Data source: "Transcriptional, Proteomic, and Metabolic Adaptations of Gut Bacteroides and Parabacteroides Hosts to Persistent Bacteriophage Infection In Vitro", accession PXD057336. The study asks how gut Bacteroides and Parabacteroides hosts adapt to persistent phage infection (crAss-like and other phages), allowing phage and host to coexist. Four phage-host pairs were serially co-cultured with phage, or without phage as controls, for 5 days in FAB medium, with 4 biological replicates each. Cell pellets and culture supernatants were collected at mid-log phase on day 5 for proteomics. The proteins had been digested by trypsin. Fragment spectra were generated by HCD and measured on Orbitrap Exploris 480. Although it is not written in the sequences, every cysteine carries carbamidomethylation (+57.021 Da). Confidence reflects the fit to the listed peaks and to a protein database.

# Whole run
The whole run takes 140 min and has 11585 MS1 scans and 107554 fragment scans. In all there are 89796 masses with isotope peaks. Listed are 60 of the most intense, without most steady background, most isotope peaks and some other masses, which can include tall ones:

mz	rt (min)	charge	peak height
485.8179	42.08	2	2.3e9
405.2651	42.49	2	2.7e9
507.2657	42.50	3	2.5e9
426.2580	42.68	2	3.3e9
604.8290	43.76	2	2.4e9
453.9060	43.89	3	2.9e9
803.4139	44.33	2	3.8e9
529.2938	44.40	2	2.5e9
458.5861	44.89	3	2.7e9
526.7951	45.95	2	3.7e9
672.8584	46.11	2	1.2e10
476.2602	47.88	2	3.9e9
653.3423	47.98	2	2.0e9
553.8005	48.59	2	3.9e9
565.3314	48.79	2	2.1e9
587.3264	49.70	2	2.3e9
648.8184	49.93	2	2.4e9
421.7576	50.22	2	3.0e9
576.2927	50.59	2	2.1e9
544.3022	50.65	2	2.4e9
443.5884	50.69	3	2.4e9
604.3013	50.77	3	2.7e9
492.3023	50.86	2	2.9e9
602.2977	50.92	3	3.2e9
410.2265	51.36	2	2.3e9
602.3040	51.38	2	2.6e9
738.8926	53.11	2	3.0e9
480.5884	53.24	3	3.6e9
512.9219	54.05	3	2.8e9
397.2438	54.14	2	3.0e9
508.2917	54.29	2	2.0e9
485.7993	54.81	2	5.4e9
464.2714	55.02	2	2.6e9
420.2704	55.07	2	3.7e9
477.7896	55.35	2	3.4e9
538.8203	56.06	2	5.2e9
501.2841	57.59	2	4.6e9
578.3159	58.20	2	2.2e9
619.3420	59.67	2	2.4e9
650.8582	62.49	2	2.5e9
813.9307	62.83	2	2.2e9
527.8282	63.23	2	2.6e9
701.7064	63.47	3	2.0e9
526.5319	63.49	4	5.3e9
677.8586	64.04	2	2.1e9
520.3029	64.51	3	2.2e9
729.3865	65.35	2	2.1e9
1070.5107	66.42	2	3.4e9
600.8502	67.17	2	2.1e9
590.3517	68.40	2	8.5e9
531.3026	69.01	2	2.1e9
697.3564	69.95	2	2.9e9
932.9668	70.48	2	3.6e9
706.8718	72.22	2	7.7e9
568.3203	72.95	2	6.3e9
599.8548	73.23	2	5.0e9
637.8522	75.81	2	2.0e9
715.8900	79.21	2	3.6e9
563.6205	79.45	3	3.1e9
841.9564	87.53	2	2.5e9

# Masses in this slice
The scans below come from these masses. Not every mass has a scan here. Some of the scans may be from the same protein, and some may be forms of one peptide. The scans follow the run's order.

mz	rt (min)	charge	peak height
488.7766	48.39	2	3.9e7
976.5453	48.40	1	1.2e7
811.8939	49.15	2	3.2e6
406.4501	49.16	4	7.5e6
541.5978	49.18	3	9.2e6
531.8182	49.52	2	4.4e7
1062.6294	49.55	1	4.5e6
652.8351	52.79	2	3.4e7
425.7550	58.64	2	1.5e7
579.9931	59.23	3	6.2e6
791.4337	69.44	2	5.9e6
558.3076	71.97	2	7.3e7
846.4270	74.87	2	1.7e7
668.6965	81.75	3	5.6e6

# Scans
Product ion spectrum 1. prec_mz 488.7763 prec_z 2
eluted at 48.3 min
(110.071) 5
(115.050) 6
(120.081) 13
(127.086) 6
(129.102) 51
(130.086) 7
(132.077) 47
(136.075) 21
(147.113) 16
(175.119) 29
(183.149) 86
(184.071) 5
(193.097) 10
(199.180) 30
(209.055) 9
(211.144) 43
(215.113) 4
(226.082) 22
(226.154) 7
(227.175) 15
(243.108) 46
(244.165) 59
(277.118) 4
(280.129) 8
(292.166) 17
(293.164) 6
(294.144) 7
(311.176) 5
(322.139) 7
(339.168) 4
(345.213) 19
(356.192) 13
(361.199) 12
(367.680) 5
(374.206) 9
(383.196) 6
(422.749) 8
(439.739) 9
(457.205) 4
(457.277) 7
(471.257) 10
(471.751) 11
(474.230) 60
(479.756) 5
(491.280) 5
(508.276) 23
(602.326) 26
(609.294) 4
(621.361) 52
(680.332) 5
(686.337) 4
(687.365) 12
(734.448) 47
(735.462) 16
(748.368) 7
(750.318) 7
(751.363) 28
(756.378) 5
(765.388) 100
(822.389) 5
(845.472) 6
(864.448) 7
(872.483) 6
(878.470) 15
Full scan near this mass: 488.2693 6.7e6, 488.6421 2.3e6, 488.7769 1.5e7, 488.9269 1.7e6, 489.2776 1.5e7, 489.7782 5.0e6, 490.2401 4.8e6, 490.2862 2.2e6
Identified fragments:
- y1-18, 129.10
- y1-17, 130.09
- Y immonium, 136.08
- y1, 147.11
- a2, 215.11
- b2-17, 226.08
- y2-18, 226.15
- b2, 243.11
- y2, 244.17
- b3-17, 339.17
- y3, 345.21
- b3, 356.19
- y7-18^2, 422.75
- y4, 508.28
- y5, 621.36
- y6, 734.45
- y7-17, 845.47
Peptide candidates:
* NQIIYTPK	99%
Protein: TonB-dependent receptor (DWX27_21235, A0AAQ0LJZ1, Bacteroides intestinalis)
Probably co-isolated: ILAASM[Oxidation]VEK (2+, m/z 489.27): b2 227.18, y5 609.29, y6 680.33, y7 751.36, y8 864.45

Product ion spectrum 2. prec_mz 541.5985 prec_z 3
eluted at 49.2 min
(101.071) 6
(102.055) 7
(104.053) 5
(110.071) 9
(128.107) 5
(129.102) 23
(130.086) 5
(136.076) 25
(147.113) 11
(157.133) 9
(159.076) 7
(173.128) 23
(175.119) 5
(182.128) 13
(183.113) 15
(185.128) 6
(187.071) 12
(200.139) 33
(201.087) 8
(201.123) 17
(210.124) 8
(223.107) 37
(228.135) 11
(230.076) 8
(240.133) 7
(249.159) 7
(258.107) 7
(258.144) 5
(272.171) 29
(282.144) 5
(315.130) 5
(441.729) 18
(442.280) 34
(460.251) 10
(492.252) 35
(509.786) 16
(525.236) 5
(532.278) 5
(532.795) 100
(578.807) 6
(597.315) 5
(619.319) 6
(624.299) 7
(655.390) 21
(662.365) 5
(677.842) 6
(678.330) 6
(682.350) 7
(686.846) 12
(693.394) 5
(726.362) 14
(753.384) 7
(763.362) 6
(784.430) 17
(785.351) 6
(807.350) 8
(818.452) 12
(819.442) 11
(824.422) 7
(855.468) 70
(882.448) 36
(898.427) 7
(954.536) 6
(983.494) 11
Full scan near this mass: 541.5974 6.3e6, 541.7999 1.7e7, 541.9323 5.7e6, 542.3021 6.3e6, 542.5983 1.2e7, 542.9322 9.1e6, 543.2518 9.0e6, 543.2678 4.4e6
Identified fragments:
- H immonium, 110.07
- y1-18, 129.10
- y1-17, 130.09
- Y immonium, 136.08
- y1, 147.11
- a2, 223.11
- y10^2, 578.81
- y5, 619.32
- y12-18^2, 677.84
- y12-17^2, 678.33
- y12^2, 686.85
- y7, 819.44
Peptide candidates:
* SYTDHSISLSHTFK	90%
Protein: TonB-dependent receptor (DWX27_21235, A0AAQ0LJZ1, Bacteroides intestinalis)
Probably co-isolated: QVAENVGIPR (2+, m/z 541.80): y1 175.12, b2 228.14, y2 272.17, y4 442.28, y6 655.39, y7 784.43, y8 855.47, y9 954.54

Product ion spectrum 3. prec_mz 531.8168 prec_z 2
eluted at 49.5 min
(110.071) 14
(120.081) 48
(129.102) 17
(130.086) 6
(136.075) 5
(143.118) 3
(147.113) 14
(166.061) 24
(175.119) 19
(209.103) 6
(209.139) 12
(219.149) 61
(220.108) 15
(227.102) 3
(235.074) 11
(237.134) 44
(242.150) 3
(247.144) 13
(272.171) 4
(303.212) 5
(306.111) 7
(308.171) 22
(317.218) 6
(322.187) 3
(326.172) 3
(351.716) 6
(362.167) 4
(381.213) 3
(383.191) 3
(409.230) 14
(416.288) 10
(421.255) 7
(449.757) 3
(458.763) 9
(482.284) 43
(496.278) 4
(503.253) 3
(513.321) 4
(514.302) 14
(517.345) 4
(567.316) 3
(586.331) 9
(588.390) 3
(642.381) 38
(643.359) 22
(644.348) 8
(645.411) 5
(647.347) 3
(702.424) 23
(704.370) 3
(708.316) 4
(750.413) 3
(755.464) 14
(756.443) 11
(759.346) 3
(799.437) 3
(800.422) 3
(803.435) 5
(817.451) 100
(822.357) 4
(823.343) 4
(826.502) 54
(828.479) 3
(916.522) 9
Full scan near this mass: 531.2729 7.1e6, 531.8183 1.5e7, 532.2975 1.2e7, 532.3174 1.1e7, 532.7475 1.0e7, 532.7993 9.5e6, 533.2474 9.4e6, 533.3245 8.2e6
Identified fragments:
- H immonium, 110.07
- y1-18, 129.10
- y1-17, 130.09
- y1, 147.11
- a2, 209.14
- b2, 237.13
- b3, 308.17
- y3, 317.22
- internal HAI, 322.19
- internal PEV, 326.17
- internal PEVG, 383.19
- y4, 416.29
- b4, 421.26
- b9-18^2, 449.76
- b9^2, 458.76
- y9^2, 482.28
- internal PEVGI, 496.28
- y6, 642.38
- b6, 647.35
- y7, 755.46
- b8, 803.44
- y8, 826.50
- b9, 916.52
Peptide candidates:
* VHAIPEVGIK	99%
Protein: TonB-dependent receptor (DWX27_21235, A0AAQ0LJZ1, Bacteroides intestinalis)

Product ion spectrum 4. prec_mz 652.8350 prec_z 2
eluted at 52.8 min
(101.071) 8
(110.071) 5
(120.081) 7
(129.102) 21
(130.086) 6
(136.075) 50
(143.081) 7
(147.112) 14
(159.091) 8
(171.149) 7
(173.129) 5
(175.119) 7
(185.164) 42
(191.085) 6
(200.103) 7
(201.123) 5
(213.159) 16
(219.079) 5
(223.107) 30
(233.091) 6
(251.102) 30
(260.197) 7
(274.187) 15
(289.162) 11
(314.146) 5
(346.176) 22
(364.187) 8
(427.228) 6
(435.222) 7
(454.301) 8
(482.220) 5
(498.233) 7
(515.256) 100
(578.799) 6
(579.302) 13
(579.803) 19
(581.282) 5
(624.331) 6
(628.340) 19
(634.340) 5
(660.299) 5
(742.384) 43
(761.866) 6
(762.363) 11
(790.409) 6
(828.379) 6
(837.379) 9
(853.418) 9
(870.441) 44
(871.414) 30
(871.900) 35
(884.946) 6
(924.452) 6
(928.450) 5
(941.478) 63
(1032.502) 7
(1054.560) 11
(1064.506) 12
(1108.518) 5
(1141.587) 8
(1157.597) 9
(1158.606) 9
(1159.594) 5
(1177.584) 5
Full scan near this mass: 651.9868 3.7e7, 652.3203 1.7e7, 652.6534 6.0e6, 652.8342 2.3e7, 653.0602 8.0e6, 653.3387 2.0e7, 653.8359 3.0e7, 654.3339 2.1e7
Identified fragments:
- Q immonium, 101.07
- Y immonium, 136.08
- internal SI-28, 173.13
- y1, 175.12
- internal AQ, 200.10
- internal SI, 201.12
- a2, 223.11
- b2-18, 233.09
- b2, 251.10
- y2, 289.16
- internal AQN, 314.15
- b3-18, 346.18
- b3, 364.19
- internal IAQN, 427.23
- b4, 435.22
- y4-17, 498.23
- y4, 515.26
- y5, 628.34
- b6-17, 660.30
- y6, 742.38
- b7, 790.41
- y7-17, 853.42
- y7, 870.44
- y8-17, 924.45
- y8, 941.48
- y9, 1054.56
- y10, 1141.59
Peptide candidates:
* YSIAQNIPENR	99%
Protein: TonB-dependent receptor (DWX27_21235, A0AAQ0LJZ1, Bacteroides intestinalis)
Probably co-isolated: KLNLTTDMDVR (2+, m/z 653.34): y2 274.19, y7 837.38, b9 1032.50, y9 1064.51, y10 1177.58

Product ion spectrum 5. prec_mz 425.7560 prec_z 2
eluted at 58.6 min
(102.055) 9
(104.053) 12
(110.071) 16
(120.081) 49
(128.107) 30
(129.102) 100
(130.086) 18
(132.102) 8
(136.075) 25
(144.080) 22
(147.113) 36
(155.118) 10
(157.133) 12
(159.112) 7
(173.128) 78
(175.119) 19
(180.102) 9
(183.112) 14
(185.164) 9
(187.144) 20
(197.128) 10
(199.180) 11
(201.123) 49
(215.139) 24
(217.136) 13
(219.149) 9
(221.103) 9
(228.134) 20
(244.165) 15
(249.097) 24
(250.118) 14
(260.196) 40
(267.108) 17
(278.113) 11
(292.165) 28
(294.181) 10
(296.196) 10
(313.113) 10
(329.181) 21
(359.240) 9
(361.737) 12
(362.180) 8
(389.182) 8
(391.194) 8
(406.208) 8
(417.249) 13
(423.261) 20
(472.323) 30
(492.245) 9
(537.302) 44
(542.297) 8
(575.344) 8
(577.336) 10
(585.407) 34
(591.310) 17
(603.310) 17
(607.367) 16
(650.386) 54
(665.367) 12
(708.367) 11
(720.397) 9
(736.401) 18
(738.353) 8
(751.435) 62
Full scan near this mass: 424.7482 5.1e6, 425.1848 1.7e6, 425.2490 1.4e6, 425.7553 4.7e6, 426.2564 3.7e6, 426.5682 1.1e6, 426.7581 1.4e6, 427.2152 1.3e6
Identified fragments:
- y1, 132.10
- Y immonium, 136.08
- a2, 173.13
- b2-18, 183.11
- b2, 201.12
- y2, 260.20
- b3-18, 296.20
- internal TIN, 329.18
- internal INY, 391.19
- internal NYK, 406.21
- y3, 423.26
- internal TINY, 492.25
- y4, 537.30
- b5, 591.31
- y5, 650.39
- y6, 751.44
Peptide candidates:
* VTINYKL	98%
Protein: TonB-dependent receptor (DWX27_21235, A0AAQ0LJZ1, Bacteroides intestinalis)

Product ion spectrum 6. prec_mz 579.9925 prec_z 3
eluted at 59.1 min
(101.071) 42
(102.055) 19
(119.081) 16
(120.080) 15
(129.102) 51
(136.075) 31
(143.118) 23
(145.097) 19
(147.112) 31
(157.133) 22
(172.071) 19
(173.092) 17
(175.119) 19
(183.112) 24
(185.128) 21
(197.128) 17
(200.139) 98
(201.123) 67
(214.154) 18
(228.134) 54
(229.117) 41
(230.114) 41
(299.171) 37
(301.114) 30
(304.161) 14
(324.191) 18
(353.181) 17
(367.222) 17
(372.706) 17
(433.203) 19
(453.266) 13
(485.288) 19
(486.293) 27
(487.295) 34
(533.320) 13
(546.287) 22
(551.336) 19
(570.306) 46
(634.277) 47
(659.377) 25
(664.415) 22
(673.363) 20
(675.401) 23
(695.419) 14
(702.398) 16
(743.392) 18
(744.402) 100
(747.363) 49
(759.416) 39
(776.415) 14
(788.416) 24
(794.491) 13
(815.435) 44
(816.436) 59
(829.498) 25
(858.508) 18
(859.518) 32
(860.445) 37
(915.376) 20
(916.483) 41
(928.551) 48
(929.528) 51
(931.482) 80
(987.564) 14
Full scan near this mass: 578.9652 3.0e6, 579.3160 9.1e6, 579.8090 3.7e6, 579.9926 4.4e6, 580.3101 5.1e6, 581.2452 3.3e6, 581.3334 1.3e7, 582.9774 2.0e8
Identified fragments:
- Q immonium, 101.07
- b2-17^2, 120.08
- y1-18, 129.10
- y1, 147.11
- b6-17^2, 324.19
- b7-18^2, 367.22
- y6^2, 372.71
- b9-18^2, 453.27
- b5-18, 533.32
- b5, 551.34
- b6, 664.42
- y6, 744.40
- y7, 815.44
- y8, 916.48
Peptide candidates:
* RVPPTLSATAPLQQMK	90%
Protein: TonB-dependent receptor (DWX27_21235, A0AAQ0LJZ1, Bacteroides intestinalis)

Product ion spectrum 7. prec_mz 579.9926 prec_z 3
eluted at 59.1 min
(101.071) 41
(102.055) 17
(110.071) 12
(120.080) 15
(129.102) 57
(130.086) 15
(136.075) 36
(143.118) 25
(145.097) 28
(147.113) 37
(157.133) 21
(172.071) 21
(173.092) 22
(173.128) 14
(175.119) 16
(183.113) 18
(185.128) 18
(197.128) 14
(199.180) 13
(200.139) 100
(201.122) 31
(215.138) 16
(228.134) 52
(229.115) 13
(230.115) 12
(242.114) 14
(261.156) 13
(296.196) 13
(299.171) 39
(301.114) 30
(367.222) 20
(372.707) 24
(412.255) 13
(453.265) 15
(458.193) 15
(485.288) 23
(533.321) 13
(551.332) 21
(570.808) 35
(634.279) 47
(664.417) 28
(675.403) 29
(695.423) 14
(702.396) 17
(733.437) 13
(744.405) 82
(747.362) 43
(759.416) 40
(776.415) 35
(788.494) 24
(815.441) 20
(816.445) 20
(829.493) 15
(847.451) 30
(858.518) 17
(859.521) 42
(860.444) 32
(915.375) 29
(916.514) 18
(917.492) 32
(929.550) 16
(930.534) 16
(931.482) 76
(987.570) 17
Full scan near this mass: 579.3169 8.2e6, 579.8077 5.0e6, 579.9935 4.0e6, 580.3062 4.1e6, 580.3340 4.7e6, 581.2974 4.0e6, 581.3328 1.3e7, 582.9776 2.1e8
Same precursor as scan 6 and at about the same time. The peaks in common include scan 6's b5, b6, y1, y6, y6^2 and y7.
Identified fragments:
- Q immonium, 101.07
- b2-17^2, 120.08
- y1-18, 129.10
- y1-17, 130.09
- y1, 147.11
- b7-18^2, 367.22
- y6^2, 372.71
- b9-18^2, 453.27
- b5-18, 533.32
- b5, 551.33
- b6, 664.42
- b7-18, 733.44
- y6, 744.41
- y7, 815.44
- y7 M+1, 816.45
Peptide candidates:
* RVPPTLSATAPLQQMK	90%
Protein: TonB-dependent receptor (DWX27_21235, A0AAQ0LJZ1, Bacteroides intestinalis)

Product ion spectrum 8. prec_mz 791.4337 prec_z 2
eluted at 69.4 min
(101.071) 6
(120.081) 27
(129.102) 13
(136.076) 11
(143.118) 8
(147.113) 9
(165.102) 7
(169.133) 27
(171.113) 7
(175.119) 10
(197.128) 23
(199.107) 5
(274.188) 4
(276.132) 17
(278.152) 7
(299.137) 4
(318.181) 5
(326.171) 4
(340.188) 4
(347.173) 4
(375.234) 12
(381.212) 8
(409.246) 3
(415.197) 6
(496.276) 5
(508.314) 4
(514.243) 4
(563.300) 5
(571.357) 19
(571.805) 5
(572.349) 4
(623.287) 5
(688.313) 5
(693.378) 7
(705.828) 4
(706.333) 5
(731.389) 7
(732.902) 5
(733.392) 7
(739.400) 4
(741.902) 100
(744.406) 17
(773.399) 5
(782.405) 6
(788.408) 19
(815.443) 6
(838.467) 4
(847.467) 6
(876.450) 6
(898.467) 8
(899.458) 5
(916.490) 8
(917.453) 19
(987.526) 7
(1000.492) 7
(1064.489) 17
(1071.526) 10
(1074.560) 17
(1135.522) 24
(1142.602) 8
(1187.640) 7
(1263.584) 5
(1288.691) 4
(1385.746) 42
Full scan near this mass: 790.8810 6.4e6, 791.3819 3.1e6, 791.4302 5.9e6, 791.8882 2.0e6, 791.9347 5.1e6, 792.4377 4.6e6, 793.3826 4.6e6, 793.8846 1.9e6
Compared with scan 6, this peptide measures about 156.10 Da lighter. Shared peaks include that scan's y1, y6, y7 and y8. Shifted by that mass: that scan's b6 to 508.31 (b5 here).
Identified fragments:
- Q immonium, 101.07
- y1-18, 129.10
- y1, 147.11
- a2, 169.13
- b2, 197.13
- internal PT, 199.11
- y2, 278.15
- internal PPTL, 409.25
- internal PPTLS, 496.28
- b5, 508.31
- y13^2, 693.38
- y14-18^2, 732.90
- y14-17^2, 733.39
- y14^2, 741.90
- y6, 744.41
- y7, 815.44
- b9, 838.47
- y8-17, 899.46
- y8, 916.49
- y9, 987.53
- y10, 1074.56
- y11, 1187.64
- y12, 1288.69
- y13, 1385.75
Peptide candidates:
* VPPTLSATAPLQQMK	99%
Protein: TonB-dependent receptor (DWX27_21235, A0AAQ0LJZ1, Bacteroides intestinalis)
Probably co-isolated: GIFQAM[Oxidation]EGCPVTVR (2+, m/z 790.88): b2 171.11, y1 175.12, y2 274.19, b3 318.18, y3 375.23, y5 571.36, y6 731.39, y7 788.41, y8 917.45, y9 1064.49, y10 1135.52, y11 1263.58

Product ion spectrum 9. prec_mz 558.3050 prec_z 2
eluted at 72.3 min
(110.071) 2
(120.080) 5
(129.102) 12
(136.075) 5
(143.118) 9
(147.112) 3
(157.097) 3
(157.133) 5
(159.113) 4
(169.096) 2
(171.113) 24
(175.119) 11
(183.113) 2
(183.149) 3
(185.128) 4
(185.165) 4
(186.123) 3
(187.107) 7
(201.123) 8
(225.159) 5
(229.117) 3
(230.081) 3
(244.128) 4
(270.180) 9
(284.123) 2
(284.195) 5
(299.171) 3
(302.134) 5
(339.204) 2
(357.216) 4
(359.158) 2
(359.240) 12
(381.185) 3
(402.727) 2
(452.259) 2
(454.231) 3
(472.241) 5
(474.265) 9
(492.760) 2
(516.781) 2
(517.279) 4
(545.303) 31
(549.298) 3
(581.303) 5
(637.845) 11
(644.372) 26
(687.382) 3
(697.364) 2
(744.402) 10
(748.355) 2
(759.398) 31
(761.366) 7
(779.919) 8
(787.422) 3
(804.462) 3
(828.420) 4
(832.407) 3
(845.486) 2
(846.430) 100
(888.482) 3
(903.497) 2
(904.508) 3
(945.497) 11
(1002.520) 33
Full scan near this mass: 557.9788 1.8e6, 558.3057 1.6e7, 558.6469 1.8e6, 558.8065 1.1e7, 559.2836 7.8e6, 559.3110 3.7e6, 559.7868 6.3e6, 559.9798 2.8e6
Identified fragments:
- internal GV-28, 129.10
- a2, 143.12
- internal GV, 157.10
- internal AI-28, 157.13
- internal VS-28, 159.11
- internal VS-18, 169.10
- b2, 171.11
- y1, 175.12
- internal AI, 185.13
- internal VS, 187.11
- internal GVS, 244.13
- b3, 270.18
- internal VSD-18, 284.12
- internal VSD, 302.13
- b4-18, 339.20
- b4, 357.22
- internal GVSD, 359.16
- y3, 359.24
- b5-18, 454.23
- b5, 472.24
- y4, 474.27
- y10-18^2, 492.76
- y5, 545.30
- p-18^2, 549.30
- y6, 644.37
- y7, 759.40
- y8, 846.43
- y9, 945.50
- y10, 1002.52
Peptide candidates:
* LGVSDVADAIR	99%
Protein: TonB-dependent receptor (DWX27_21235, A0AAQ0LJZ1, Bacteroides intestinalis)

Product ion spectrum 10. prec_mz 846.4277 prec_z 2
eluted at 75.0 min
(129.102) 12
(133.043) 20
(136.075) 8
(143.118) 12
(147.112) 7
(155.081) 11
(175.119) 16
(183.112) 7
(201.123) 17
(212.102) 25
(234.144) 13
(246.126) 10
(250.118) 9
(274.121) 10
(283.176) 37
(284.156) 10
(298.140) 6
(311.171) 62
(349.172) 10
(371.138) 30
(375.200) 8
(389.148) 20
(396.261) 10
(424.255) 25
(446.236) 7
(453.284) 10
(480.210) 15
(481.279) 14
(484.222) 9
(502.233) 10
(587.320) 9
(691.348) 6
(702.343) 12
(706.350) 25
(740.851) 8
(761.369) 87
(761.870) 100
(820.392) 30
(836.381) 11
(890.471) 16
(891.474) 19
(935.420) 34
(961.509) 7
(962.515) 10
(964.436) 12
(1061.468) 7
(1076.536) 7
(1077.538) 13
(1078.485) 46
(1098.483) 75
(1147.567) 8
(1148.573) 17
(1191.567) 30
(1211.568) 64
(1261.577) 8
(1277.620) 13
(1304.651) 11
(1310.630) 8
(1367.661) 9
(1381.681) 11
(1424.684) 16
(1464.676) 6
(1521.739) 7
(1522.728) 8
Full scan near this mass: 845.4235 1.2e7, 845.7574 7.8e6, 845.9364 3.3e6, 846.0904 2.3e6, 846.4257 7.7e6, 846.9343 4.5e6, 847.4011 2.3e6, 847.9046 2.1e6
Identified fragments:
- Y immonium, 136.08
- a2, 143.12
- y1, 175.12
- internal PGG, 212.10
- internal PGGV, 311.17
- y3, 375.20
- internal PGGVI, 424.26
- y4, 446.24
- a6, 453.28
- b6, 481.28
- internal PGGVIY, 587.32
- y6, 706.35
- y14^2, 761.37
- y14^2 M+1, 761.87
- y7, 820.39
- y8, 935.42
- y9, 1098.48
- y10, 1211.57
- y11, 1310.63
- y12, 1367.66
- y13, 1424.68
- y14, 1521.74
Peptide candidates:
* GLPGGVIYDNPYAAER	90%
Protein: TonB-dependent receptor (DWX27_21235, A0AAQ0LJZ1, Bacteroides intestinalis)
Probably co-isolated: EVCLLNQENIMDSK (2+, m/z 846.90): y1 147.11, y2 234.14, y3 349.17, b3 389.15, y4 480.21, b4 502.23, y7 836.38, y8 964.44, y9 1078.49, y10 1191.57, y11 1304.65, y12 1464.68

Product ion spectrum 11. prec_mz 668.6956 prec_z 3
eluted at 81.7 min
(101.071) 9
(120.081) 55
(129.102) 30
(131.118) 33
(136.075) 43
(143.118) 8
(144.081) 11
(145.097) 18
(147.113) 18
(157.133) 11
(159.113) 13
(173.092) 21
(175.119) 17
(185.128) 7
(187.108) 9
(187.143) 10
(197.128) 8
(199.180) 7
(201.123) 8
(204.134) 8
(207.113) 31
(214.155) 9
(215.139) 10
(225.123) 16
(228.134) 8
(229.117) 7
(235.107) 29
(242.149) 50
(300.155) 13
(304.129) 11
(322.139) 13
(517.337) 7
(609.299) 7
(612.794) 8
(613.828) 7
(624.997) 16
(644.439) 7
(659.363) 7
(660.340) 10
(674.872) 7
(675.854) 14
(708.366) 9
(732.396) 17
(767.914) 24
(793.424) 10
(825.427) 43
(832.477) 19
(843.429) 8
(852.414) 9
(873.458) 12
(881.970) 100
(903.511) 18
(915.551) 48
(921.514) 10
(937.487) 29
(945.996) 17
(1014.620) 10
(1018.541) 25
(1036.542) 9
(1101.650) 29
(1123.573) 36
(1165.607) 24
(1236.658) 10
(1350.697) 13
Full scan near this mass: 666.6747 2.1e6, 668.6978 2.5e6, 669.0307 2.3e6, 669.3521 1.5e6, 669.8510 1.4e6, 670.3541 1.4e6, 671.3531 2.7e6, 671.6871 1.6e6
Identified fragments:
- Q immonium, 101.07
- Y immonium, 136.08
- internal AL-28, 157.13
- y1, 175.12
- internal AL, 185.13
- internal LS, 201.12
- a2, 214.16
- b2-17, 225.12
- internal LN, 228.13
- internal LD, 229.12
- b2, 242.15
- internal LDA, 300.16
- y11^2, 675.85
- y12^2, 732.40
- y13^2, 767.91
- y6, 793.42
- y14^2, 825.43
- y15-17^2, 873.46
- y15^2, 881.97
- y7-18, 903.51
- y7, 921.51
- y16-17^2, 937.49
- y16^2, 946.00
- y8, 1036.54
- y9, 1123.57
- y10, 1236.66
- y11, 1350.70
Peptide candidates:
* IQLDALNLSDKNYEIVR	99%
Protein: TonB-dependent receptor (DWX27_21235, A0AAQ0LJZ1, Bacteroides intestinalis)

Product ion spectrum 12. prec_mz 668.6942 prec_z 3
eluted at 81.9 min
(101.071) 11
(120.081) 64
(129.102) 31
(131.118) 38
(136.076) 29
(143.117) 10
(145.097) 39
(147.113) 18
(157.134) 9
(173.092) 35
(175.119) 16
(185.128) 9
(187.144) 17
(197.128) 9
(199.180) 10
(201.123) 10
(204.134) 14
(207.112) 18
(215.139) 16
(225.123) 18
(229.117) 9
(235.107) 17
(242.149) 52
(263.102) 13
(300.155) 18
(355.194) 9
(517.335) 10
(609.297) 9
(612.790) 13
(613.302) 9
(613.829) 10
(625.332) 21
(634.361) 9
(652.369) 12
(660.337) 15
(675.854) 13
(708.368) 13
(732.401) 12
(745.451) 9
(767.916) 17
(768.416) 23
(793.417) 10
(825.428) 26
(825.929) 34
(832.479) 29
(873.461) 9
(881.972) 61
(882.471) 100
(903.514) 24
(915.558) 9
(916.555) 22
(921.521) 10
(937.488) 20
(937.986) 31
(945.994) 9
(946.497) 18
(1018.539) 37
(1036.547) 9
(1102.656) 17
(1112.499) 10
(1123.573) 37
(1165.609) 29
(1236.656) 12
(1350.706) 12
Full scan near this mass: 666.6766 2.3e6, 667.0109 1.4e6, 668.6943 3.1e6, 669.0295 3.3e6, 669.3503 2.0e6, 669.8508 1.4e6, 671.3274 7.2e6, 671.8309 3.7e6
The same precursor as scan 11 and at about the same time. Recurring here: scan 11's y10, y11, y11^2, y12^2, y13^2, y14^2, y15^2 and y16^2.
Identified fragments:
- Q immonium, 101.07
- Y immonium, 136.08
- y1, 175.12
- b2-17, 225.12
- b2, 242.15
- internal LDA, 300.16
- y11^2, 675.85
- y12^2, 732.40
- y13^2, 767.92
- b7, 768.42
- y6, 793.42
- y14^2, 825.43
- y14^2 M+1, 825.93
- y15-17^2, 873.46
- y15^2, 881.97
- y15^2 M+1, 882.47
- y7-18, 903.51
- y7, 921.52
- y16-17^2, 937.49
- y16-17^2 M+1, 937.99
- y16^2, 945.99
- y16^2 M+1, 946.50
- y8-18, 1018.54
- y8, 1036.55
- y9, 1123.57
- y10, 1236.66
- y11, 1350.71
Peptide candidates:
* IQLDALNLSDKNYEIVR	99%
Protein: TonB-dependent receptor (DWX27_21235, A0AAQ0LJZ1, Bacteroides intestinalis)

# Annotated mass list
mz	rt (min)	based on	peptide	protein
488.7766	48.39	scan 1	NQIIYTPK	TonB-dependent receptor (A0AAQ0LJZ1)
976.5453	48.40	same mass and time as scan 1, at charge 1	NQIIYTPK	TonB-dependent receptor (A0AAQ0LJZ1)
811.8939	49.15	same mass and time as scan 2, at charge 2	SYTDHSISLSHTFK	TonB-dependent receptor (A0AAQ0LJZ1)
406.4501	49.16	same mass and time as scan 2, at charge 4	SYTDHSISLSHTFK	TonB-dependent receptor (A0AAQ0LJZ1)
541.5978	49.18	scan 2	SYTDHSISLSHTFK	TonB-dependent receptor (A0AAQ0LJZ1)
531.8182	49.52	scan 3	VHAIPEVGIK	TonB-dependent receptor (A0AAQ0LJZ1)
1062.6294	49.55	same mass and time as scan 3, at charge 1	VHAIPEVGIK	TonB-dependent receptor (A0AAQ0LJZ1)
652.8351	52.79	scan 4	YSIAQNIPENR	TonB-dependent receptor (A0AAQ0LJZ1)
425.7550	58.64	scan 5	VTINYKL	TonB-dependent receptor (A0AAQ0LJZ1)
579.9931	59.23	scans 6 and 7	RVPPTLSATAPLQQMK	TonB-dependent receptor (A0AAQ0LJZ1)
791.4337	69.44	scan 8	VPPTLSATAPLQQMK	TonB-dependent receptor (A0AAQ0LJZ1)
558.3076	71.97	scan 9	LGVSDVADAIR	TonB-dependent receptor (A0AAQ0LJZ1)
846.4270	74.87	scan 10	GLPGGVIYDNPYAAER	TonB-dependent receptor (A0AAQ0LJZ1)
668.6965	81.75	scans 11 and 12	IQLDALNLSDKNYEIVR	TonB-dependent receptor (A0AAQ0LJZ1)

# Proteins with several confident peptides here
- Scans 1, 2, 3, 4, 5, 6, 7, 8, 9, 10, 11 and 12: 10 peptides of TonB-dependent receptor (DWX27_21235, A0AAQ0LJZ1, Bacteroides intestinalis). These scans cover residues 40-49, 52-67, 74-84, 274-289, 569-576, 603-613, 616-629, 637-653 and 664-670 of its 670 residues.